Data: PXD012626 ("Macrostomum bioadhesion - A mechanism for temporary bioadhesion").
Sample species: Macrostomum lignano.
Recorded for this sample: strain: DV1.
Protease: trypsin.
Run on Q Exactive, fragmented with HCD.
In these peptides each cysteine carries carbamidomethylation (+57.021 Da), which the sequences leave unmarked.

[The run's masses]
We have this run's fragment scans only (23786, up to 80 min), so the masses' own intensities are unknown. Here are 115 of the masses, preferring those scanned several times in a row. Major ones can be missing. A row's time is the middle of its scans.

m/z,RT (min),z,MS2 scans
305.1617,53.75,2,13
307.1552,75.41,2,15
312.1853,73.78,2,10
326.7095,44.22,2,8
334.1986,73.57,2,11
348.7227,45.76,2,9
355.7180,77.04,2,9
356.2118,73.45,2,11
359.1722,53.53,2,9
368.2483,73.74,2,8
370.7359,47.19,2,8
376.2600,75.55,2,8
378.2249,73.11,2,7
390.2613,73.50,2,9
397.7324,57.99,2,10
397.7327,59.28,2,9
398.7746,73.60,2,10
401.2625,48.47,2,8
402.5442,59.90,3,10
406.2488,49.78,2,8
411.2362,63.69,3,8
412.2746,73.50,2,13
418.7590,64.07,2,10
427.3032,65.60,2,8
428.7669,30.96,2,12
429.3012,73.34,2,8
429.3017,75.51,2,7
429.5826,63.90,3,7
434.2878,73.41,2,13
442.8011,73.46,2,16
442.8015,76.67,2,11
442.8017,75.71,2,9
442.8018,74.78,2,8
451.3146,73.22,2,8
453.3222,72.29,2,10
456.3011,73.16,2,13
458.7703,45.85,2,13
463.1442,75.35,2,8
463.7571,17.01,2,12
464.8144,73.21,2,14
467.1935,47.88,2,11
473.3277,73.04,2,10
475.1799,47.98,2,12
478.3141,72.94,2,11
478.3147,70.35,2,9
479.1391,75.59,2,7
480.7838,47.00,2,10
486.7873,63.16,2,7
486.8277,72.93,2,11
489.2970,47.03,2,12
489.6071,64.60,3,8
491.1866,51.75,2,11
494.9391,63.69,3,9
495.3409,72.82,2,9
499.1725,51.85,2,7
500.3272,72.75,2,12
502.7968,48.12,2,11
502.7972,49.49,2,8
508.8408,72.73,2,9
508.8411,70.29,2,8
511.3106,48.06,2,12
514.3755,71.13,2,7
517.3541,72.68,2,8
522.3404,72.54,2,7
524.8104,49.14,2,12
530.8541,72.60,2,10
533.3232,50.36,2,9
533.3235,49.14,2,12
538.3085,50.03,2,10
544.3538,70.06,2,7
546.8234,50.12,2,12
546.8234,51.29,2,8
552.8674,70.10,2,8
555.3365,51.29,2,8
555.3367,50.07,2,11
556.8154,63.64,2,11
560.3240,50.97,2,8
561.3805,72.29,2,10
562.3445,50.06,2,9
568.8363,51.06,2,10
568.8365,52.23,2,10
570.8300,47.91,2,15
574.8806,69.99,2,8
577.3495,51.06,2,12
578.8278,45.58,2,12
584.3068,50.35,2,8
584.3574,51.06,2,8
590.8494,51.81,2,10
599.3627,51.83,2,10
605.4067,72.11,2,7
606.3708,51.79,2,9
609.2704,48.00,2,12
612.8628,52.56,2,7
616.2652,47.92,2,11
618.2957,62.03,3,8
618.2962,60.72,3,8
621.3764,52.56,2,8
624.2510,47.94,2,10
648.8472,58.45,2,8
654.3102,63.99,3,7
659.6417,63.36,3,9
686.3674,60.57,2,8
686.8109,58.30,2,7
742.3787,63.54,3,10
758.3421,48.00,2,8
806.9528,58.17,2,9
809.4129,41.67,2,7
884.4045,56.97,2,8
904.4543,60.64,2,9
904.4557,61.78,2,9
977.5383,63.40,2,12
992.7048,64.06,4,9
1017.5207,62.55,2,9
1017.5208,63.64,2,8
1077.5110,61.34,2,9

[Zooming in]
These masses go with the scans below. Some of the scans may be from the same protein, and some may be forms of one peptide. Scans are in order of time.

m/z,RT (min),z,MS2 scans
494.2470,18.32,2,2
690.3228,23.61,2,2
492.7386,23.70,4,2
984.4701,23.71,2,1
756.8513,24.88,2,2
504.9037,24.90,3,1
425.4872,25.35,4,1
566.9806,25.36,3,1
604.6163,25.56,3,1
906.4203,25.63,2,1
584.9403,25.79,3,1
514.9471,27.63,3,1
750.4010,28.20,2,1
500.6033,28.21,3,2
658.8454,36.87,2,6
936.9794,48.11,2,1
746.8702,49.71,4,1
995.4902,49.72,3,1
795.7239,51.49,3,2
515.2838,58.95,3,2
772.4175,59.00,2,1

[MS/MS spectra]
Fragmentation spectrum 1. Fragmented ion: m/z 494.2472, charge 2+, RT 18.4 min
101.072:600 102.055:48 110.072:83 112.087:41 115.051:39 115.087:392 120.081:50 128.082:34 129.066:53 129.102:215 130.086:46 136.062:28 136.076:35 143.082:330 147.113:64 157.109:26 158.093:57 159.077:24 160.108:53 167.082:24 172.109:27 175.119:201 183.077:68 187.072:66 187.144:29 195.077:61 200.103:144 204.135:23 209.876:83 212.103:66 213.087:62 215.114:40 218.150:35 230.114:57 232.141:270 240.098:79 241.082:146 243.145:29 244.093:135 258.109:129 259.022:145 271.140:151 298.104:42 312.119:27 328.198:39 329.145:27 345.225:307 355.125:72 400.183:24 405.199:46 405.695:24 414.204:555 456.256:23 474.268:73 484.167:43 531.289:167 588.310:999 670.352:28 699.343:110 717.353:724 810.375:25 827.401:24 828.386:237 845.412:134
Putative IDs: {"AAQEGGELGR": "confident, 99%"}
From: Myosin heavy chain (BOX15_Mlig030327g1, A0A267EE99)
Labelled peaks: immonium Q at 101.07, immonium E at 102.06, immonium R-NH3 at 112.09, GG internal at 115.05, a2 at 115.09, b2 at 143.08, y1-H2O at 157.11, y1-NH3 at 158.09, EG-CO internal at 159.08, AQ-CO internal at 172.11, y1 at 175.12, EG internal at 187.07, AQ internal at 200.10, y2-NH3 at 215.11, QE-CO internal at 230.11, y2 at 232.14, QE-H2O internal at 240.10, a3 at 243.15, EGG internal at 244.09, QE internal at 258.11, b3 at 271.14, y3-NH3 at 328.20, AQE internal at 329.15, y3 at 345.23, b4 at 400.18, y8-H2O(2+) at 414.20, y4-H2O at 456.26, y4 at 474.27, y5 at 531.29, y6 at 588.31, y7-H2O at 699.34, y7 at 717.35, y8-H2O at 827.40, y8-NH3 at 828.39, y8 at 845.41

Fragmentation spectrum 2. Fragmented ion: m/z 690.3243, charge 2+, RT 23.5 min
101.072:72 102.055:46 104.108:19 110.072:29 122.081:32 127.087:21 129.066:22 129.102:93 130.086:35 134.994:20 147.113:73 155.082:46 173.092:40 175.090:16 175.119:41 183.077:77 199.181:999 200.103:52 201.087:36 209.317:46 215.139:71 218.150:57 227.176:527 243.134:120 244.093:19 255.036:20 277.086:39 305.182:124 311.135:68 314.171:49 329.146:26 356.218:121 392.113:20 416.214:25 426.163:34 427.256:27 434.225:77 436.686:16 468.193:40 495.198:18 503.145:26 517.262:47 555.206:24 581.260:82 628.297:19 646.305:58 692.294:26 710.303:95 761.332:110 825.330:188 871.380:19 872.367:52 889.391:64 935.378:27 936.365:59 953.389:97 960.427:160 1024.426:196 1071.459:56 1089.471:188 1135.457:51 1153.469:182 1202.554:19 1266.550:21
Putative IDs: {"LLEAQDEM(ox)ESAK": "confident, 99%"}
From: Myosin heavy chain (BOX15_Mlig030327g1, A0A267EE99)
Labelled peaks: immonium Q at 101.07, immonium E at 102.06, y1-H2O at 129.10, y1-NH3 at 130.09, y1 at 147.11, EA-CO internal at 173.09, EA-H2O internal at 183.08, a2 at 199.18, AQ internal at 200.10, EA internal at 201.09, LE-CO internal at 215.14, y2 at 218.15, b2 at 227.18, LE internal at 243.13, QD internal at 244.09, EM(ox) internal at 277.09, y3 at 305.18, EAQ-H2O internal at 311.14, LEA internal at 314.17, EAQ internal at 329.15, b3 at 356.22, DEM(ox) internal at 392.11, y4-H2O at 416.21, b4 at 427.26, y4 at 434.23, y8-H2O(2+) at 468.19, y5-CH4SO at 517.26, y5 at 581.26, y6-CH4SO at 646.31, y6-H2O at 692.29, y6 at 710.30, y7-CH4SO at 761.33, y7 at 825.33, y8-CH4SO at 889.39, y8-H2O at 935.38, y8-NH3 at 936.37, y8 at 953.39, y9-CH4SO at 960.43, y9 at 1024.43, y10-CH4SO at 1089.47, y10-H2O at 1135.46, y10 at 1153.47, y11-CH4SO at 1202.55, y11 at 1266.55

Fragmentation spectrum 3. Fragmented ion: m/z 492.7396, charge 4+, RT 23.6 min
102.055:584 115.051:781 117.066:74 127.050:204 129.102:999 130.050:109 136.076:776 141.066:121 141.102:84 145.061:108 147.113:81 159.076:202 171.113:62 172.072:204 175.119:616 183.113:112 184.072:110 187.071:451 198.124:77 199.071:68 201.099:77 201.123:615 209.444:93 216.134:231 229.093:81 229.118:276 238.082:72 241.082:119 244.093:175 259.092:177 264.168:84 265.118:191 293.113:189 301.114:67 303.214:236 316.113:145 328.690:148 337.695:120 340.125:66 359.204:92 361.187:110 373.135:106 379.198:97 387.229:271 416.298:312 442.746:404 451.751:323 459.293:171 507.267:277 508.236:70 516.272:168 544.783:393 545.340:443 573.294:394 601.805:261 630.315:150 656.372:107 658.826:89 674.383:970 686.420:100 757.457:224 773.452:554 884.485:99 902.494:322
Putative IDs: {"SKYESGGGGGGEEVEELKR": "confident, 99%"}
From: Myosin heavy chain (BOX15_Mlig030327g1, A0A267EE99)
Labelled peaks: immonium E at 102.06, GG internal at 115.05, SG-CO internal at 117.07, SG-H2O internal at 127.05, immonium Y at 136.08, SG internal at 145.06, GE-CO internal at 159.08, GGG internal at 172.07, y1 at 175.12, GE internal at 187.07, b2-H2O at 198.12, EV-CO internal at 201.12, b2 at 216.13, GGGG internal at 229.09, EV internal at 229.12, EE-H2O internal at 241.08, GGE internal at 244.09, EE internal at 259.09, y4-H2O(2+) at 264.17, YE-CO internal at 265.12, YE internal at 293.11, GGGE internal at 301.11, y2 at 303.21, GEE internal at 316.11, y5-H2O(2+) at 328.69, y5(2+) at 337.70, b3-H2O at 361.19, GGEE internal at 373.14, b3 at 379.20, y6(2+) at 387.23, y3 at 416.30, y7-H2O(2+) at 442.75, y7(2+) at 451.75, y8-H2O(2+) at 507.27, b4 at 508.24, y8(2+) at 516.27, y9(2+) at 544.78, y4 at 545.34, y10(2+) at 573.29, y11(2+) at 601.81, y12(2+) at 630.32, y5-H2O at 656.37, y13(2+) at 658.83, y5 at 674.38, y6 at 773.45, y7-H2O at 884.49, y7 at 902.49

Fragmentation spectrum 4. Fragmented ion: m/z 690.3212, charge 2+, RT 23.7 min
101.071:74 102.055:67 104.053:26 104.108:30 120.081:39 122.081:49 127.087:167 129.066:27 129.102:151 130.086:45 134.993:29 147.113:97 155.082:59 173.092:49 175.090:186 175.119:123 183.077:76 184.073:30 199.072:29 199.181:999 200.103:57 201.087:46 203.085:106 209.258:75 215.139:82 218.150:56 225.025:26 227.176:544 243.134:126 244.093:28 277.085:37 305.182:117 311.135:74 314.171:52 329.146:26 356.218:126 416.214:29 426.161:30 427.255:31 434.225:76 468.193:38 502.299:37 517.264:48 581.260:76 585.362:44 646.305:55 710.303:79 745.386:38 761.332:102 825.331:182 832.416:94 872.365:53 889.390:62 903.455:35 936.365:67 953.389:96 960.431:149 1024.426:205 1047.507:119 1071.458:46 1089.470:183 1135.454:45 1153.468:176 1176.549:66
Same precursor as scan 2 and at about the same time. The peaks in common include that scan's y3, y4, y5, y6, y7, y8, y9 and y10.
Putative IDs: {"LLEAQDEM(ox)ESAK": "confident, 99%"}
From: Myosin heavy chain (BOX15_Mlig030327g1, A0A267EE99)
Labelled peaks: immonium Q at 101.07, immonium E at 102.06, immonium M at 104.05, y1-H2O at 129.10, y1-NH3 at 130.09, y1 at 147.11, EA-CO internal at 173.09, EA-H2O internal at 183.08, a2 at 199.18, AQ internal at 200.10, EA internal at 201.09, LE-CO internal at 215.14, y2 at 218.15, b2 at 227.18, LE internal at 243.13, QD internal at 244.09, EM(ox) internal at 277.09, y3 at 305.18, EAQ-H2O internal at 311.14, LEA internal at 314.17, EAQ internal at 329.15, b3 at 356.22, y4-H2O at 416.21, b4 at 427.26, y4 at 434.23, y8-H2O(2+) at 468.19, y5-CH4SO at 517.26, y5 at 581.26, y6-CH4SO at 646.31, y6 at 710.30, y7-CH4SO at 761.33, y7 at 825.33, y8-CH4SO at 889.39, y8-NH3 at 936.37, y8 at 953.39, y9-CH4SO at 960.43, y9 at 1024.43, y10-CH4SO at 1089.47, y10-H2O at 1135.45, y10 at 1153.47

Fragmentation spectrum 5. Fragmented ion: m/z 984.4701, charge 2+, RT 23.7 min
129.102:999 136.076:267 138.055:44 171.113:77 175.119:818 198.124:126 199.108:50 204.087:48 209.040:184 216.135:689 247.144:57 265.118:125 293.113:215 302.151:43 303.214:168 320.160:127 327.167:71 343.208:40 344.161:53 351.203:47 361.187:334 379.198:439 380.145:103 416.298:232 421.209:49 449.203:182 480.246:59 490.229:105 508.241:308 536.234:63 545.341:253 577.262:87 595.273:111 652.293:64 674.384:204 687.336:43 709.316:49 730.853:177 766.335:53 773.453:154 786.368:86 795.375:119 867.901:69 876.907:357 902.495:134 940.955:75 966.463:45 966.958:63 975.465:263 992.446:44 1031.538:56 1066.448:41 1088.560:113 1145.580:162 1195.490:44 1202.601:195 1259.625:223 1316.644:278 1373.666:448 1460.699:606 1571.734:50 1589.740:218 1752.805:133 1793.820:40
Same neutral mass as scan 3, in a different charge state and at about the same time. The peaks in common include scan 3's b4, y1, y2, y3, y4, y5, y6 and y7.
Putative IDs: {"SKYESGGGGGGEEVEELKR": "confident, 99%"}
From: Myosin heavy chain (BOX15_Mlig030327g1, A0A267EE99)
Labelled peaks: immonium Y at 136.08, y1 at 175.12, b2-H2O at 198.12, b2-NH3 at 199.11, b2 at 216.14, YE-CO internal at 265.12, YE internal at 293.11, y2 at 303.21, a3 at 351.20, b3-H2O at 361.19, b3 at 379.20, YES internal at 380.15, y3 at 416.30, KYE internal at 421.21, a4 at 480.25, b4-H2O at 490.23, b4 at 508.24, y4 at 545.34, b5-H2O at 577.26, b5 at 595.27, b6 at 652.29, y5 at 674.38, y14(2+) at 687.34, b7 at 709.32, y15(2+) at 730.85, b8 at 766.34, y6 at 773.45, y16-H2O(2+) at 786.37, y16(2+) at 795.38, y17-H2O(2+) at 867.90, y17(2+) at 876.91, y7 at 902.50, y18(2+) at 940.96, parent-H2O(2+) at 975.47, y8 at 1031.54, b12 at 1066.45, y9 at 1088.56, y10 at 1145.58, b13 at 1195.49, y11 at 1202.60, y12 at 1259.63, y13 at 1316.64, y14 at 1373.67, y15 at 1460.70, y16-H2O at 1571.73, y16 at 1589.74, y17 at 1752.81, b18 at 1793.82

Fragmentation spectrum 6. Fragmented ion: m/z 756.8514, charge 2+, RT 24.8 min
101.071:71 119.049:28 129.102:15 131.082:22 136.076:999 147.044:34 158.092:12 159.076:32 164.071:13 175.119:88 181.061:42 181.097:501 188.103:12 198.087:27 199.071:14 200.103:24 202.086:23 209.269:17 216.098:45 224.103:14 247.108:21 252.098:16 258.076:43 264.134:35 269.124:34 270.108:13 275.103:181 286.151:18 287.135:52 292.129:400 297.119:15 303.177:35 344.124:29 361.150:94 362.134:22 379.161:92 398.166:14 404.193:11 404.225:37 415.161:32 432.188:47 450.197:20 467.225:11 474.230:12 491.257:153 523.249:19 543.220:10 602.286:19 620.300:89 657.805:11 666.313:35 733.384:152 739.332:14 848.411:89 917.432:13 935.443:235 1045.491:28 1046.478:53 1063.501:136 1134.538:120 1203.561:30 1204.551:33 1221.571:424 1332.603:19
Putative IDs: {"YQSAQSDLESTQR": "confident, 99%"}
From: Myosin heavy chain (BOX15_Mlig030327g1, A0A267EE99)
Labelled peaks: immonium Q at 101.07, SA-CO internal at 131.08, immonium Y at 136.08, y1-NH3 at 158.09, SA internal at 159.08, y1 at 175.12, QS-CO internal at 188.10, QS-H2O internal at 198.09, AQ internal at 200.10, QS internal at 216.10, a2 at 264.13, QSA-H2O internal at 269.12, b2-NH3 at 275.10, y2-NH3 at 286.15, QSA internal at 287.14, b2 at 292.13, y2 at 303.18, b3-H2O at 361.15, b3-NH3 at 362.13, b3 at 379.16, y3 at 404.23, b4-H2O at 432.19, b4 at 450.20, y4-NH3 at 474.23, y4 at 491.26, y9-H2O(2+) at 523.25, y5-H2O at 602.29, y5 at 620.30, y12-H2O(2+) at 666.31, y6 at 733.38, y7 at 848.41, y8-H2O at 917.43, y8 at 935.44, y9-H2O at 1045.49, y9-NH3 at 1046.48, y9 at 1063.50, y10 at 1134.54, y11-H2O at 1203.56, y11-NH3 at 1204.55, y11 at 1221.57, y12-NH3 at 1332.60

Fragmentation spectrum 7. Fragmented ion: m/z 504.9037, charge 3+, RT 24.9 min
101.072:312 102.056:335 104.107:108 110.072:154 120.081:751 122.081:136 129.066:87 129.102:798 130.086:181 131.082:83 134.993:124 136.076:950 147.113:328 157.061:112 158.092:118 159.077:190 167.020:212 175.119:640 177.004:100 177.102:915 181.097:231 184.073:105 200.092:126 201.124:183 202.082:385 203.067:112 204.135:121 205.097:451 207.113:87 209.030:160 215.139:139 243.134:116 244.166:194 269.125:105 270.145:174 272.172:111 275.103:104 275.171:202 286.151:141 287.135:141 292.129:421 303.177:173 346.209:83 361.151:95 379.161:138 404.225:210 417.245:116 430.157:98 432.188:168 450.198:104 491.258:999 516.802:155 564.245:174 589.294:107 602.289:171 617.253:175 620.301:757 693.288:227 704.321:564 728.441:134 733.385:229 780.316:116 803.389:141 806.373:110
Same neutral mass as scan 6, at another charge and at about the same time. The peaks in common include that scan's b3, b4, y1, y2, y3, y4, y5 and y6.
Putative IDs: {"YQSAQSDLESTQR": "confident, 99%"}
From: Myosin heavy chain (BOX15_Mlig030327g1, A0A267EE99)
Labelled peaks: immonium Q at 101.07, immonium E at 102.06, immonium Y at 136.08, y1-NH3 at 158.09, y1 at 175.12, QSA-H2O internal at 269.13, b2-NH3 at 275.10, y2-NH3 at 286.15, QSA internal at 287.14, b2 at 292.13, y2 at 303.18, b3-H2O at 361.15, b3 at 379.16, y3 at 404.23, b4-H2O at 432.19, b4 at 450.20, y4 at 491.26, y5-H2O at 602.29, y5 at 620.30, y6 at 733.39, b7 at 780.32

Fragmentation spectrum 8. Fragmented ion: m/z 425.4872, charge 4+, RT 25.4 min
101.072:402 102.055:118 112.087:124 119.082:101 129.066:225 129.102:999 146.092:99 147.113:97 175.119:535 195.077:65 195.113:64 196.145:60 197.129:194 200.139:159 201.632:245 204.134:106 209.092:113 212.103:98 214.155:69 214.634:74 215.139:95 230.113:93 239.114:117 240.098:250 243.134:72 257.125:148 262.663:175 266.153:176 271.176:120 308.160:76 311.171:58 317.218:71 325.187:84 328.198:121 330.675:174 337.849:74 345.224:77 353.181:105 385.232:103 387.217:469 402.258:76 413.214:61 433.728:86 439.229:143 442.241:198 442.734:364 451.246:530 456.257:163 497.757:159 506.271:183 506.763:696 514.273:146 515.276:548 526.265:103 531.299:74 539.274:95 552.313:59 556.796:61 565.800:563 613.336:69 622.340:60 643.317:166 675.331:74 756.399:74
Putative IDs: {"AKQQLTQQLEEARR": "confident, 98%"}
From: Myosin heavy chain (BOX15_Mlig030327g1, A0A267EE99)
Labelled peaks: immonium Q at 101.07, immonium E at 102.06, immonium R-NH3 at 112.09, y1 at 175.12, LT-H2O internal at 197.13, b2 at 200.14, y3(2+) at 201.63, TQ-H2O internal at 212.10, LT internal at 215.14, TQ internal at 230.11, LE internal at 243.13, QQ internal at 257.13, y4(2+) at 266.15, b3-NH3 at 311.17, b3 at 328.20, y5(2+) at 330.68, y3-NH3 at 385.23, y6(2+) at 387.22, y3 at 402.26, b4-NH3 at 439.23, y7-H2O(2+) at 442.24, y7-NH3(2+) at 442.73, y7(2+) at 451.25, b4 at 456.26, y8-H2O(2+) at 506.27, y8-NH3(2+) at 506.76, y4-NH3 at 514.27, y8(2+) at 515.28, y4 at 531.30, b5-NH3 at 552.31, y9-H2O(2+) at 556.80, y9(2+) at 565.80, y10-H2O(2+) at 613.34, y10(2+) at 622.34, y5-NH3 at 643.32, y6-NH3 at 756.40

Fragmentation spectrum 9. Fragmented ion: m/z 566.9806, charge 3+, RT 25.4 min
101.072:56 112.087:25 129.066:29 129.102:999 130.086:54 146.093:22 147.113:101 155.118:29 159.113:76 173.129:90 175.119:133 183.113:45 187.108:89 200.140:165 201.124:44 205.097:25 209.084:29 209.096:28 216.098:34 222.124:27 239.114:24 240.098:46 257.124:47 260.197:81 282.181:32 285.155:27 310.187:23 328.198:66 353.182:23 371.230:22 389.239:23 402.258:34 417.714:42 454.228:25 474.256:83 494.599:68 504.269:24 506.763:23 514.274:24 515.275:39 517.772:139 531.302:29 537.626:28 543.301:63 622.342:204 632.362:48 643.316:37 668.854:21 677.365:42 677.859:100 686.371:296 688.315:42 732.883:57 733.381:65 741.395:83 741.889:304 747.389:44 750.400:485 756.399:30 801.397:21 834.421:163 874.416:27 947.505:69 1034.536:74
The same neutral mass as scan 8, at another charge and at about the same time. Recurring here: scan 8's b2, b3, y1, y3, y4, y8(2+) and y10(2+).
Putative IDs: {"AKQQLTQQLEEARR": "confident, 99%"}
From: Myosin heavy chain (BOX15_Mlig030327g1, A0A267EE99)
Labelled peaks: immonium Q at 101.07, immonium R-NH3 at 112.09, y1 at 175.12, b2-NH3 at 183.11, b2 at 200.14, QQ internal at 257.12, b3-H2O at 310.19, b3 at 328.20, y3 at 402.26, y8-NH3(2+) at 506.76, y4-NH3 at 514.27, y8(2+) at 515.28, y4 at 531.30, y13(3+) at 543.30, y10(2+) at 622.34, y5-NH3 at 643.32, y11-H2O(2+) at 677.37, y11-NH3(2+) at 677.86, y11(2+) at 686.37, y12-H2O(2+) at 741.40, y12-NH3(2+) at 741.89, y12(2+) at 750.40, y6-NH3 at 756.40

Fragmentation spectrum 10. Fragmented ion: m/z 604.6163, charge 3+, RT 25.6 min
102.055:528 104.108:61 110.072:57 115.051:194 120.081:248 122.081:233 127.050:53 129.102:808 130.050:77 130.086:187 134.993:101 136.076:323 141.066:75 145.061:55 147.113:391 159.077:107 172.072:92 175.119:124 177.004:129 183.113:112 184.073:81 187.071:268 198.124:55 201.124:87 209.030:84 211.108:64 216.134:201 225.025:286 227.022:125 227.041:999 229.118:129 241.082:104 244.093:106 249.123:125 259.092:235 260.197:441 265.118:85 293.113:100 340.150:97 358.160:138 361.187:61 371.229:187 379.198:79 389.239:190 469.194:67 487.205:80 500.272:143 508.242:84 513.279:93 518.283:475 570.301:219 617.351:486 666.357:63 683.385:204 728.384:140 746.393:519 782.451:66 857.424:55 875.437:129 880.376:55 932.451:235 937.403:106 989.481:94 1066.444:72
Against scan 5, the neutral mass is about 156.10 Da lighter. Shared peaks include scan 5's b2, b3, b4 and b12. Moved by the same mass: scan 5's y2 to 147.11 (y1 here), y3 to 260.20 (y2 here), y4 to 389.24 (y3 here), y5 to 518.28 (y4 here), y6 to 617.35 (y5 here).
Putative IDs: {"SKYESGGGGGGEEVEELK": "confident, 99%"}
From: Myosin heavy chain (BOX15_Mlig030327g1, A0A267EE99)
Labelled peaks: immonium E at 102.06, GG internal at 115.05, SG-H2O internal at 127.05, y1-H2O at 129.10, y1-NH3 at 130.09, immonium Y at 136.08, SG internal at 145.06, y1 at 147.11, GE-CO internal at 159.08, GGG internal at 172.07, GE internal at 187.07, b2-H2O at 198.12, EV-CO internal at 201.12, EV-H2O internal at 211.11, b2 at 216.13, EV internal at 229.12, EE-H2O internal at 241.08, GGE internal at 244.09, EE internal at 259.09, y2 at 260.20, YE-CO internal at 265.12, YE internal at 293.11, EEV-H2O internal at 340.15, EEV internal at 358.16, b3-H2O at 361.19, y3-H2O at 371.23, b3 at 379.20, y3 at 389.24, EEVE internal at 487.21, y4-H2O at 500.27, b4 at 508.24, y4 at 518.28, y5 at 617.35, y6-H2O at 728.38, y6 at 746.39, y7-H2O at 857.42, y7 at 875.44, b10 at 880.38, y8 at 932.45, b11 at 937.40, y9 at 989.48, b12 at 1066.44

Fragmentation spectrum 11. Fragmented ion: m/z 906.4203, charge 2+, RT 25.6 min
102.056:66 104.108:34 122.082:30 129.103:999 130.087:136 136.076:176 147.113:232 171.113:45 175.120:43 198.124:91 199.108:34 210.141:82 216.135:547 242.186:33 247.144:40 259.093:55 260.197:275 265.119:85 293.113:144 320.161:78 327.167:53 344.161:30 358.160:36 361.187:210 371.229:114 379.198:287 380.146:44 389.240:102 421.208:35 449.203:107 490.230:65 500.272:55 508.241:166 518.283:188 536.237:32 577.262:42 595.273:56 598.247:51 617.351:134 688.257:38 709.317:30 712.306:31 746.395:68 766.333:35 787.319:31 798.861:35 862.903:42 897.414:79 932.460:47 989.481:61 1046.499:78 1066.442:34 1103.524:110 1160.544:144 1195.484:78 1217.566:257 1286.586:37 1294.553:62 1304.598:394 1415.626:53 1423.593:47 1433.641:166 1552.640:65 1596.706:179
The same neutral mass as scan 10, in a different charge state and at about the same time. The peaks in common include that scan's y1, y2, y3, y4, y5, y6, y8 and y9.
Putative IDs: {"SKYESGGGGGGEEVEELK": "confident, 99%"}
From: Myosin heavy chain (BOX15_Mlig030327g1, A0A267EE99)
Labelled peaks: immonium E at 102.06, y1-H2O at 129.10, y1-NH3 at 130.09, immonium Y at 136.08, y1 at 147.11, b2-H2O at 198.12, b2-NH3 at 199.11, b2 at 216.14, y2-H2O at 242.19, EE internal at 259.09, y2 at 260.20, YE-CO internal at 265.12, YE internal at 293.11, EEV internal at 358.16, b3-H2O at 361.19, y3-H2O at 371.23, b3 at 379.20, YES internal at 380.15, y3 at 389.24, KYE internal at 421.21, b4-H2O at 490.23, y4-H2O at 500.27, b4 at 508.24, y4 at 518.28, b5-H2O at 577.26, b5 at 595.27, b13(2+) at 598.25, y5 at 617.35, b7 at 709.32, b15(2+) at 712.31, y6 at 746.40, b8 at 766.33, y16(2+) at 798.86, y17(2+) at 862.90, parent-H2O(2+) at 897.41, y8 at 932.46, y9 at 989.48, y10 at 1046.50, b12 at 1066.44, y11 at 1103.52, y12 at 1160.54, b13 at 1195.48, y13 at 1217.57, y14-H2O at 1286.59, b14 at 1294.55, y14 at 1304.60, y15-H2O at 1415.63, b15 at 1423.59, y15 at 1433.64, b16 at 1552.64, y16 at 1596.71

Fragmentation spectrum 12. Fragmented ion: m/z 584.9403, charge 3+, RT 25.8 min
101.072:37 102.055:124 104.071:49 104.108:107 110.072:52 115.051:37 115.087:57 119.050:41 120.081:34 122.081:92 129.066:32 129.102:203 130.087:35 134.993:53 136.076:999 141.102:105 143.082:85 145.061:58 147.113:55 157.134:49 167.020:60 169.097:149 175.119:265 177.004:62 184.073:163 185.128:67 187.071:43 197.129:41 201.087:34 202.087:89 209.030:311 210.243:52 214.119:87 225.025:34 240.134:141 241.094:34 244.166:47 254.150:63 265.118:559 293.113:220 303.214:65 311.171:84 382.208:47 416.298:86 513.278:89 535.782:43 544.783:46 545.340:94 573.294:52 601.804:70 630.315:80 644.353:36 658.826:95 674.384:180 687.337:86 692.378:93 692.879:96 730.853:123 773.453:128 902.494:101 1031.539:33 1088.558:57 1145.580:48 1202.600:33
Against scan 5, this peptide measures about 215.13 Da lighter. Recurring here: scan 5's y6, y7, y8, y9, y10, y11, y14(2+) and y15(2+). Moved by the same mass: that scan's b4 to 293.11 (b2 here).
Putative IDs: {"YESGGGGGGEEVEELKR": "confident, 99%"}
From: Myosin heavy chain (BOX15_Mlig030327g1, A0A267EE99)
Labelled peaks: immonium E at 102.06, GG internal at 115.05, immonium Y at 136.08, SG internal at 145.06, y1 at 175.12, GE internal at 187.07, a2 at 265.12, b2 at 293.11, y2 at 303.21, y3 at 416.30, y9-H2O(2+) at 535.78, y9(2+) at 544.78, y4 at 545.34, y10(2+) at 573.29, y11(2+) at 601.80, y12(2+) at 630.32, y13(2+) at 658.83, y5 at 674.38, y14(2+) at 687.34, y15(2+) at 730.85, y6 at 773.45, y7 at 902.49, y8 at 1031.54, y9 at 1088.56, y10 at 1145.58, y11 at 1202.60

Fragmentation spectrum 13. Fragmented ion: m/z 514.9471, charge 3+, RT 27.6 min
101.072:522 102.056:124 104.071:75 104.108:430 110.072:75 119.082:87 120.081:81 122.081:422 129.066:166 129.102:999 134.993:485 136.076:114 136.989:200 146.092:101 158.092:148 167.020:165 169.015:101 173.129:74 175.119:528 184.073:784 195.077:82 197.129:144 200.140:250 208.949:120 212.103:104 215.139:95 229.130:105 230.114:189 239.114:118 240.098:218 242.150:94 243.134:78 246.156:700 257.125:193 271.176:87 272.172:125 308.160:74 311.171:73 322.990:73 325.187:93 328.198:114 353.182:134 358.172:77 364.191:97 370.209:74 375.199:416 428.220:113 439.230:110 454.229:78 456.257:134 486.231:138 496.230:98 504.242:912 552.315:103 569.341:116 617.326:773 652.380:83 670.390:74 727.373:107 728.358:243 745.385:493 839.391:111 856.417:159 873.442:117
Against scan 8, the neutral mass is about 156.10 Da lighter. Recurring here: that scan's b2, b3, b4 and y1. Moved by the same mass: scan 8's y3 to 246.16 (y2 here), y4 to 375.20 (y3 here).
Putative IDs: {"AKQQLTQQLEEAR": "confident, 98%"}
From: Myosin heavy chain (BOX15_Mlig030327g1, A0A267EE99)
Labelled peaks: immonium Q at 101.07, immonium E at 102.06, y1-NH3 at 158.09, y1 at 175.12, LT-H2O internal at 197.13, b2 at 200.14, TQ-H2O internal at 212.10, LT internal at 215.14, y2-NH3 at 229.13, TQ internal at 230.11, QL internal at 242.15, LE internal at 243.13, y2 at 246.16, QQ internal at 257.13, b3-NH3 at 311.17, b3 at 328.20, y3-NH3 at 358.17, y6-H2O(2+) at 364.19, QQL internal at 370.21, y3 at 375.20, y7-H2O(2+) at 428.22, b4-NH3 at 439.23, b4 at 456.26, y4-H2O at 486.23, y4 at 504.24, b5-NH3 at 552.32, b5 at 569.34, y5 at 617.33, b6-H2O at 652.38, b6 at 670.39, y6-H2O at 727.37, y6-NH3 at 728.36, y6 at 745.39, y7-NH3 at 856.42, y7 at 873.44

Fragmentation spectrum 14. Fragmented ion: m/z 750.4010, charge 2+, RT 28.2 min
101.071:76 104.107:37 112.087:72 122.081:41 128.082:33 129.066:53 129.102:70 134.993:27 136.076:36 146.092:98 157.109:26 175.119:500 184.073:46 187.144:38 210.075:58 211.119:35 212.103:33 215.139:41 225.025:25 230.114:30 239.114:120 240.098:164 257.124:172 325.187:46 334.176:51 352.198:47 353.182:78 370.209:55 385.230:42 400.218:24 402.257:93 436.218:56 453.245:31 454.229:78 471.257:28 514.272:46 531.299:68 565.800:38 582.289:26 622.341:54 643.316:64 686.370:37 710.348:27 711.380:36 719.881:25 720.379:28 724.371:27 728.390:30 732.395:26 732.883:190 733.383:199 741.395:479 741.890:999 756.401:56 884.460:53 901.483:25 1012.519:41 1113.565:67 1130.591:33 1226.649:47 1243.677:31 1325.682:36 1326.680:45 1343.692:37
Compared with scan 8, this peptide measures about 199.13 Da lighter. Recurring here: that scan's y1, y3, y4, y9(2+) and y10(2+). Moved by the same mass: scan 8's b4 to 257.12 (b2 here).
Putative IDs: {"QQLTQQLEEARR": "confident, 99%"}
From: Myosin heavy chain (BOX15_Mlig030327g1, A0A267EE99)
Labelled peaks: a1 at 101.07, immonium R-NH3 at 112.09, y1-H2O at 157.11, y1 at 175.12, LT-CO internal at 187.14, TQ-H2O internal at 212.10, LT internal at 215.14, TQ internal at 230.11, b2-H2O at 239.11, b2-NH3 at 240.10, b2 at 257.12, b3-H2O at 352.20, b3-NH3 at 353.18, b3 at 370.21, y3-NH3 at 385.23, y3 at 402.26, b4-H2O at 453.25, b4-NH3 at 454.23, b4 at 471.26, y4-NH3 at 514.27, y4 at 531.30, y9(2+) at 565.80, b5-NH3 at 582.29, y10(2+) at 622.34, y5-NH3 at 643.32, y11(2+) at 686.37, b6-NH3 at 710.35, parent-H2O(2+) at 741.40, parent-NH3(2+) at 741.89, y6-NH3 at 756.40, y7-NH3 at 884.46, y7 at 901.48, y8-NH3 at 1012.52, y9-NH3 at 1113.57, y9 at 1130.59, y10-NH3 at 1226.65, y10 at 1243.68, b11 at 1325.68, b11 iso1 at 1326.68

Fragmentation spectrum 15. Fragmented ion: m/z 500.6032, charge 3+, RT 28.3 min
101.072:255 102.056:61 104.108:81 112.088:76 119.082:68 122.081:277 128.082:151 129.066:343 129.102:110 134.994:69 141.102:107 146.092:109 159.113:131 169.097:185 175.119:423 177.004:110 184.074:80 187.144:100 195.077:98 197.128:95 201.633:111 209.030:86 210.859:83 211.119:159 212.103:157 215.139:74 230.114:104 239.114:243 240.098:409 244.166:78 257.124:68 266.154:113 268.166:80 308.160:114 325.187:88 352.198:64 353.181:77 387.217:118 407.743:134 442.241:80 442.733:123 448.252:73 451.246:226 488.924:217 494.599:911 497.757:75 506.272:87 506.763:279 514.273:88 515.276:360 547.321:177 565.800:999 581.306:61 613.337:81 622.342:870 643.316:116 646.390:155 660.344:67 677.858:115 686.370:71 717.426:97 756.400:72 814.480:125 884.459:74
The same neutral mass as scan 14, at another charge and at about the same time. Recurring here: that scan's b2, y1, y9(2+), y10(2+) and y11(2+).
Putative IDs: {"QQLTQQLEEARR": "confident, 99%"}
From: Myosin heavy chain (BOX15_Mlig030327g1, A0A267EE99)
Labelled peaks: a1 at 101.07, immonium E at 102.06, immonium R-NH3 at 112.09, y1 at 175.12, LT-CO internal at 187.14, LT-H2O internal at 197.13, y3(2+) at 201.63, TQ-H2O internal at 212.10, LT internal at 215.14, TQ internal at 230.11, b2-H2O at 239.11, b2-NH3 at 240.10, b2 at 257.12, y4(2+) at 266.15, b3-H2O at 352.20, b3-NH3 at 353.18, y6(2+) at 387.22, y7-H2O(2+) at 442.24, y7-NH3(2+) at 442.73, y7(2+) at 451.25, parent-H2O(3+) at 494.60, y8-H2O(2+) at 506.27, y8-NH3(2+) at 506.76, y4-NH3 at 514.27, y8(2+) at 515.28, y9(2+) at 565.80, b5-H2O at 581.31, y10-H2O(2+) at 613.34, y10(2+) at 622.34, y5-NH3 at 643.32, y5 at 660.34, y11-NH3(2+) at 677.86, y11(2+) at 686.37, y6-NH3 at 756.40, y7-NH3 at 884.46

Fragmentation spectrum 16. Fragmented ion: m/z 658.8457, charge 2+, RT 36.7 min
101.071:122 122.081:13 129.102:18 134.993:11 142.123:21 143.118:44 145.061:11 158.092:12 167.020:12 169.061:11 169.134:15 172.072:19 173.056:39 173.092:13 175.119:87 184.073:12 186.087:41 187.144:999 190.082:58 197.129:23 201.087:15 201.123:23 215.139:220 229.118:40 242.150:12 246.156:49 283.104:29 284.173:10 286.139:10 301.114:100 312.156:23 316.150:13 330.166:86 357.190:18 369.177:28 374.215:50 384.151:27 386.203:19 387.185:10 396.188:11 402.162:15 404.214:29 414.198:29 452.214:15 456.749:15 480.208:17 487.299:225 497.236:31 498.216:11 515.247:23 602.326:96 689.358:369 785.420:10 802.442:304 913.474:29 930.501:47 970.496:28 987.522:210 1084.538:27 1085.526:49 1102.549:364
Putative IDs: {"TLDGQLSDLQAR": "confident, 99%"}
From: Myosin heavy chain (BOX15_Mlig030327g1, A0A267EE99)
Labelled peaks: immonium Q at 101.07, DG-CO internal at 145.06, y1-NH3 at 158.09, DG internal at 173.06, y1 at 175.12, GQ internal at 186.09, a2 at 187.14, b2-H2O at 197.13, LS internal at 201.12, b2 at 215.14, LD internal at 229.12, QL internal at 242.15, y2 at 246.16, LDG internal at 286.14, DGQ internal at 301.11, b3-H2O at 312.16, LSD internal at 316.15, b3 at 330.17, y3-NH3 at 357.19, b4-H2O at 369.18, y3 at 374.22, GQLS internal at 386.20, b4 at 387.19, LDGQ internal at 414.20, y8-H2O(2+) at 456.75, y4 at 487.30, b5-H2O at 497.24, b5-NH3 at 498.22, b5 at 515.25, y5 at 602.33, y6 at 689.36, y7-NH3 at 785.42, y7 at 802.44, y8-NH3 at 913.47, y8 at 930.50, y9-NH3 at 970.50, y9 at 987.52, y10-H2O at 1084.54, y10-NH3 at 1085.53, y10 at 1102.55

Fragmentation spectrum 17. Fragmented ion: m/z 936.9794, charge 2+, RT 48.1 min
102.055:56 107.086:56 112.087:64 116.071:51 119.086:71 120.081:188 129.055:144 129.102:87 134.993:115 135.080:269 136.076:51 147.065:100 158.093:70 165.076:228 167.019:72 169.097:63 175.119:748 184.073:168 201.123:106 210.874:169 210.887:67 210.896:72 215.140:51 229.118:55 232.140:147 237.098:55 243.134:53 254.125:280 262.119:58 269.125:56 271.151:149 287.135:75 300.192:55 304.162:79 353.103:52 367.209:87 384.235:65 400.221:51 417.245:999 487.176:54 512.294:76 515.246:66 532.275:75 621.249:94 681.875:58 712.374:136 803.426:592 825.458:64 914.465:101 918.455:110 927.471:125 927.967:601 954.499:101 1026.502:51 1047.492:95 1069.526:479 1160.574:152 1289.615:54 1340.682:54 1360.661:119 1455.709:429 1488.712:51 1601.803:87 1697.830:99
Putative IDs: {"NRLQAELEDATVDLER at M+1": "confident, 99%"}
From: Myosin heavy chain (BOX15_Mlig030327g1, A0A267EE99)
Labelled peaks: immonium E at 102.06, immonium R-NH3 at 112.09, y1-NH3 at 158.09, y1 at 175.12, TV internal at 201.12, EL-CO internal at 215.14, DL internal at 229.12, EL internal at 243.13, b2-NH3 at 254.13, b2 at 271.15, y2-NH3 at 287.14, y2 at 304.16, b3-NH3 at 367.21, b3 at 384.24, y3-NH3 at 400.22, y3 at 417.25, b4 at 512.29, y4-NH3 at 515.25, y4 at 532.28, b6 at 712.37, y7 at 803.43, b7 at 825.46, y8 at 918.46, parent-H2O(2+) at 927.47, parent-NH3(2+) at 927.97, b8 at 954.50, y9 at 1047.49, b9 at 1069.53, y10 at 1160.57, y11 at 1289.62, b12 at 1340.68, y12 at 1360.66, b13 at 1455.71, y13 at 1488.71, y14 at 1601.80, b15 at 1697.83

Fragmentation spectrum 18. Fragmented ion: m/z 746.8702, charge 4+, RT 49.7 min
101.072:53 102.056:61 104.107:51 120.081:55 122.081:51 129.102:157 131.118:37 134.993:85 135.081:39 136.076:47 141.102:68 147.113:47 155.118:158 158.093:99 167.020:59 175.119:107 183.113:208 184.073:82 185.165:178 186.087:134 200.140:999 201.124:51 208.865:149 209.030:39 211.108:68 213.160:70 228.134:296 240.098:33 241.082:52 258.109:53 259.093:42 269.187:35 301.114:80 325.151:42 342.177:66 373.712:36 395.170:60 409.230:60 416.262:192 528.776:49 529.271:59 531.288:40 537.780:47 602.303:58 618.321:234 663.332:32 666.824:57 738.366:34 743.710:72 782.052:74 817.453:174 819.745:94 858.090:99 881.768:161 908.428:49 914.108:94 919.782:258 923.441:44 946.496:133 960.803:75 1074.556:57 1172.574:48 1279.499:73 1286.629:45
Putative IDs: {"NLNADLDQLREQLEEEQEAKSDLQR": "tentative, 50%", "NLNADLDQIREQLEEEQEAKSDLQR": "tentative, 50%"}
From: Myosin heavy chain (BOX15_Mlig030327g1, A0A267EE99)
Labelled peaks for the first candidate: immonium Q at 101.07, immonium E at 102.06, y1-NH3 at 158.09, y1 at 175.12, NA internal at 186.09, a2 at 200.14, b2-NH3 at 211.11, b2 at 228.13, EQ-H2O internal at 240.10, EE-H2O internal at 241.08, EQ internal at 258.11, EE internal at 259.09, NAD internal at 301.11, b3-NH3 at 325.15, b3 at 342.18, y6(2+) at 373.71, y7(2+) at 409.23, y3 at 416.26, y9-H2O(2+) at 528.78, y9-NH3(2+) at 529.27, y4 at 531.29, y9(2+) at 537.78, y10(2+) at 602.30, y5 at 618.32, y16(3+) at 663.33, y11(2+) at 666.82, y18(3+) at 743.71, y19(3+) at 782.05, y7 at 817.45, y20(3+) at 819.75, y21(3+) at 858.09, y22(3+) at 881.77, y23(3+) at 919.78, y8 at 946.50, y9 at 1074.56, y19(2+) at 1172.57, y21(2+) at 1286.63

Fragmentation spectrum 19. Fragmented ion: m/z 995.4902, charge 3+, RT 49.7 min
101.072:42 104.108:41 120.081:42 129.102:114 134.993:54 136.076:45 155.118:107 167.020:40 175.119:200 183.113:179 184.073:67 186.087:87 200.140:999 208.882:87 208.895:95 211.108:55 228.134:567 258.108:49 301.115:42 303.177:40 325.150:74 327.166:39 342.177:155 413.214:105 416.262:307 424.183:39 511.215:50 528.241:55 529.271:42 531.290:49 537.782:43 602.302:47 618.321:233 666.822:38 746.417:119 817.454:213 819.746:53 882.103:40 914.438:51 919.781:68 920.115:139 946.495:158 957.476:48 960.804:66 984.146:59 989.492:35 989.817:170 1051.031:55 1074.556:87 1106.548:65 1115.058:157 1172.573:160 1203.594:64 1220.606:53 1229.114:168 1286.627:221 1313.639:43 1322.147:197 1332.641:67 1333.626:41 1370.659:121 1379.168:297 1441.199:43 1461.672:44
Putative IDs: {"NLNADLDQLREQLEEEQEAKSDLQR": "tentative, 50%", "NLNADLDQIREQLEEEQEAKSDLQR": "tentative, 50%"}
From: Myosin heavy chain (BOX15_Mlig030327g1, A0A267EE99)
Labelled peaks for the first candidate: immonium Q at 101.07, y1 at 175.12, NA internal at 186.09, a2 at 200.14, b2-NH3 at 211.11, b2 at 228.13, EQ internal at 258.11, NAD internal at 301.12, y2 at 303.18, b3-NH3 at 325.15, b3 at 342.18, b4 at 413.21, y3 at 416.26, b5-NH3 at 511.22, b5 at 528.24, y9-NH3(2+) at 529.27, y4 at 531.29, y9(2+) at 537.78, y10(2+) at 602.30, y5 at 618.32, y11(2+) at 666.82, y6 at 746.42, y7 at 817.45, y23(3+) at 919.78, y23(3+) iso1 at 920.12, y8 at 946.50, y24(3+) at 957.48, parent-H2O(3+) at 989.49, parent-NH3(3+) at 989.82, y17(2+) at 1051.03, y9 at 1074.56, y18-NH3(2+) at 1106.55, y18(2+) at 1115.06, y19(2+) at 1172.57, y10 at 1203.59, y20-NH3(2+) at 1220.61, y20(2+) at 1229.11, y21(2+) at 1286.63, y22-NH3(2+) at 1313.64, y22(2+) at 1322.15, y11 at 1332.64, y23-NH3(2+) at 1370.66, y23(2+) at 1379.17, y12 at 1461.67

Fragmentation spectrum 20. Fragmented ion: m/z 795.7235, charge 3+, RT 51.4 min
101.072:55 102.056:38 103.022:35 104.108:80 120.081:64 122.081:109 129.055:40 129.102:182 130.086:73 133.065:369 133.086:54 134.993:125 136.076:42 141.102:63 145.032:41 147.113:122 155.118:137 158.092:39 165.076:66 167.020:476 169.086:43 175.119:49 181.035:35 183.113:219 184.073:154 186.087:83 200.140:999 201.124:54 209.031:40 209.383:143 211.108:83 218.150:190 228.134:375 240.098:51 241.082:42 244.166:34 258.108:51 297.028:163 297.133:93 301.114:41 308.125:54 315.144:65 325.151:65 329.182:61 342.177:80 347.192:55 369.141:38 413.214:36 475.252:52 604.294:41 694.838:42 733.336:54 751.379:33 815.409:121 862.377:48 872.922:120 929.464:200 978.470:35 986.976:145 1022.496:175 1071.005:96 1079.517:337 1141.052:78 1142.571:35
Putative IDs: {"NLNADLDQLREQLEEEQEAK": "tentative, 50%", "NLNADLDQIREQLEEEQEAK": "tentative, 50%"}
From: Myosin heavy chain (BOX15_Mlig030327g1, A0A267EE99)
Labelled peaks for the first candidate: immonium Q at 101.07, immonium E at 102.06, y1-H2O at 129.10, y1-NH3 at 130.09, y1 at 147.11, NA-CO internal at 158.09, NA internal at 186.09, a2 at 200.14, y2-NH3 at 201.12, b2-NH3 at 211.11, y2 at 218.15, b2 at 228.13, EQ-H2O internal at 240.10, EQ internal at 258.11, NAD internal at 301.11, b3-NH3 at 325.15, y3-H2O at 329.18, b3 at 342.18, y3 at 347.19, b4 at 413.21, y4 at 475.25, y5 at 604.29, y11(2+) at 694.84, y6 at 733.34, y12(2+) at 751.38, y13(2+) at 815.41, y7 at 862.38, y14(2+) at 872.92, y15(2+) at 929.46, y16-NH3(2+) at 978.47, y16(2+) at 986.98, y17(2+) at 1022.50, y18-NH3(2+) at 1071.01, y18(2+) at 1079.52

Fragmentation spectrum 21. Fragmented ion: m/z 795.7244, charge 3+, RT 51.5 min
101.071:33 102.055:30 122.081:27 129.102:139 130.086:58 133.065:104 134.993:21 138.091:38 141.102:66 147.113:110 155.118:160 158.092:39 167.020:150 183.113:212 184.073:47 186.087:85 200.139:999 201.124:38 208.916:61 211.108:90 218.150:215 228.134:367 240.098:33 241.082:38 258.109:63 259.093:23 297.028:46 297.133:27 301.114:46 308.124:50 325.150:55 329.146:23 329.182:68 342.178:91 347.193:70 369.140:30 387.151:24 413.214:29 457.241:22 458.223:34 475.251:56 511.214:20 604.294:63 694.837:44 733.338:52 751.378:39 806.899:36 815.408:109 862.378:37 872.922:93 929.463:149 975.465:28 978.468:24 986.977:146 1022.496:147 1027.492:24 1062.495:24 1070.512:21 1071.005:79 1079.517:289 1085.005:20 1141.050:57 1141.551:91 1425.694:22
Putative IDs: {"NLNADLDQLREQLEEEQEAK": "tentative, 50%", "NLNADLDQIREQLEEEQEAK": "tentative, 50%"}
From: Myosin heavy chain (BOX15_Mlig030327g1, A0A267EE99)
Labelled peaks for the first candidate: immonium Q at 101.07, immonium E at 102.06, y1-H2O at 129.10, y1-NH3 at 130.09, y1 at 147.11, NA-CO internal at 158.09, NA internal at 186.09, a2 at 200.14, y2-NH3 at 201.12, b2-NH3 at 211.11, y2 at 218.15, b2 at 228.13, EQ-H2O internal at 240.10, EE-H2O internal at 241.08, EQ internal at 258.11, EE internal at 259.09, NAD internal at 301.11, b3-NH3 at 325.15, QEA internal at 329.15, y3-H2O at 329.18, b3 at 342.18, y3 at 347.19, EEQ-H2O internal at 369.14, EEQ internal at 387.15, b4 at 413.21, y4-H2O at 457.24, y4-NH3 at 458.22, y4 at 475.25, b5-NH3 at 511.21, y5 at 604.29, y11(2+) at 694.84, y6 at 733.34, y12(2+) at 751.38, y13-NH3(2+) at 806.90, y13(2+) at 815.41, y7 at 862.38, y14(2+) at 872.92, y15(2+) at 929.46, y8 at 975.47, y16-NH3(2+) at 978.47, y16(2+) at 986.98, y17(2+) at 1022.50, y18-H2O(2+) at 1070.51, y18-NH3(2+) at 1071.01, y18(2+) at 1079.52

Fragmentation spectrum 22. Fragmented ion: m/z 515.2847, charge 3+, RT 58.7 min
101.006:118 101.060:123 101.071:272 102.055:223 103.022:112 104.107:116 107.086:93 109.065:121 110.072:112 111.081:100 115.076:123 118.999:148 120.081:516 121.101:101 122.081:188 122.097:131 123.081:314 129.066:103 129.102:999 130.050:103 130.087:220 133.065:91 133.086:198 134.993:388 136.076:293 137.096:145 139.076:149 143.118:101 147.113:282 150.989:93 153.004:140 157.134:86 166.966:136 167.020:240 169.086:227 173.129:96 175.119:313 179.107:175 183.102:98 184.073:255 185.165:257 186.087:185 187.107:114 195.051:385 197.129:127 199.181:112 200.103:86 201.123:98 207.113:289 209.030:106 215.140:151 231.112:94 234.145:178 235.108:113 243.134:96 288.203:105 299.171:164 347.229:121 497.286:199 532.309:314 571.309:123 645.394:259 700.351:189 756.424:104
Putative IDs: {"KLEEAEAQLGQLSK": "confident, 99%"}
From: Myosin heavy chain (BOX15_Mlig030327g1, A0A267EE99)
Labelled peaks: immonium Q at 101.07, immonium E at 102.06, y1-H2O at 129.10, y1-NH3 at 130.09, y1 at 147.11, y2 at 234.15, y3 at 347.23, y5 at 532.31, b5 at 571.31, y6 at 645.39, b6 at 700.35, y7-NH3 at 756.42

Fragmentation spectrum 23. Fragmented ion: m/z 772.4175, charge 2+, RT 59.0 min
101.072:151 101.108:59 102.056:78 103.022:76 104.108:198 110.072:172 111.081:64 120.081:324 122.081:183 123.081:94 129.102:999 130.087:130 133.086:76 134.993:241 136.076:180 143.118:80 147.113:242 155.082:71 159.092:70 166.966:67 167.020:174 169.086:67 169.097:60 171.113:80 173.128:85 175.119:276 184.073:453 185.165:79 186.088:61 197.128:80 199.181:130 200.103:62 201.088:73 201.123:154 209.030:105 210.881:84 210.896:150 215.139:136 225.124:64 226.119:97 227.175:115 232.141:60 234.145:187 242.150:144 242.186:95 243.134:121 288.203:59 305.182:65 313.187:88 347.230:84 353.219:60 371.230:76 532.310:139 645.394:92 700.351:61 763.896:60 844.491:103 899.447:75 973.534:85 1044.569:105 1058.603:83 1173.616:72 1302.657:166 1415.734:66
Same neutral mass as scan 22, at another charge and at about the same time. The peaks in common include that scan's b6, y1, y2, y3, y5 and y6.
Putative IDs: {"KLEEAEAQLGQLSK": "confident, 99%"}
From: Myosin heavy chain (BOX15_Mlig030327g1, A0A267EE99)
Labelled peaks: immonium Q at 101.07, a1 at 101.11, immonium E at 102.06, y1-H2O at 129.10, y1-NH3 at 130.09, y1 at 147.11, y2 at 234.15, b2 at 242.19, AQL internal at 313.19, y3 at 347.23, b3-H2O at 353.22, b3 at 371.23, y5 at 532.31, y6 at 645.39, b6 at 700.35, y8 at 844.49, b8 at 899.45, y9 at 973.53, y10 at 1044.57, y11 at 1173.62, y12 at 1302.66, y13 at 1415.73

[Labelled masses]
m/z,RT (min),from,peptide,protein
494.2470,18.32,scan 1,AAQEGGELGR,Myosin heavy chain (A0A267EE99)
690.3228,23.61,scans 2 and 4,LLEAQDEM(ox)ESAK,Myosin heavy chain (A0A267EE99)
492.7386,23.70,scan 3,SKYESGGGGGGEEVEELKR,Myosin heavy chain (A0A267EE99)
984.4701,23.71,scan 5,SKYESGGGGGGEEVEELKR,Myosin heavy chain (A0A267EE99)
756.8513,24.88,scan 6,YQSAQSDLESTQR,Myosin heavy chain (A0A267EE99)
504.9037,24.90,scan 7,YQSAQSDLESTQR,Myosin heavy chain (A0A267EE99)
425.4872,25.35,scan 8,AKQQLTQQLEEARR,Myosin heavy chain (A0A267EE99)
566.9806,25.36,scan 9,AKQQLTQQLEEARR,Myosin heavy chain (A0A267EE99)
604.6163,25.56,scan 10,SKYESGGGGGGEEVEELK,Myosin heavy chain (A0A267EE99)
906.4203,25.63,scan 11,SKYESGGGGGGEEVEELK,Myosin heavy chain (A0A267EE99)
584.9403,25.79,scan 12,YESGGGGGGEEVEELKR,Myosin heavy chain (A0A267EE99)
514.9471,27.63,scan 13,AKQQLTQQLEEAR,Myosin heavy chain (A0A267EE99)
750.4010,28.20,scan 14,QQLTQQLEEARR,Myosin heavy chain (A0A267EE99)
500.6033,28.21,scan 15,QQLTQQLEEARR,Myosin heavy chain (A0A267EE99)
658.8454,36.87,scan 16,TLDGQLSDLQAR,Myosin heavy chain (A0A267EE99)
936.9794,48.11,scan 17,NRLQAELEDATVDLER at M+1,Myosin heavy chain (A0A267EE99)
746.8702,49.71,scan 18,NLNADLDQLREQLEEEQEAKSDLQR (I or L uncertain),Myosin heavy chain (A0A267EE99)
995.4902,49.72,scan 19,NLNADLDQLREQLEEEQEAKSDLQR (I or L uncertain),Myosin heavy chain (A0A267EE99)
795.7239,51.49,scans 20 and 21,NLNADLDQLREQLEEEQEAK (I or L uncertain),Myosin heavy chain (A0A267EE99)
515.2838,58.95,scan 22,KLEEAEAQLGQLSK,Myosin heavy chain (A0A267EE99)
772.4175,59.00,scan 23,KLEEAEAQLGQLSK,Myosin heavy chain (A0A267EE99)

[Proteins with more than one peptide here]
- Scans 1, 2, 3, 4, 5, 6, 7, 8, 9, 10, 11, 12, 13, 14, 15, 16, 17, 18, 19, 20, 21, 22 and 23: 14 peptides of Myosin heavy chain (BOX15_Mlig030327g1, A0A267EE99). These scans cover residues 1248-1259, 1277-1314, 1332-1356, 1370-1388, 1394-1405, 1416-1431 and 1457-1469 of its 1943 residues.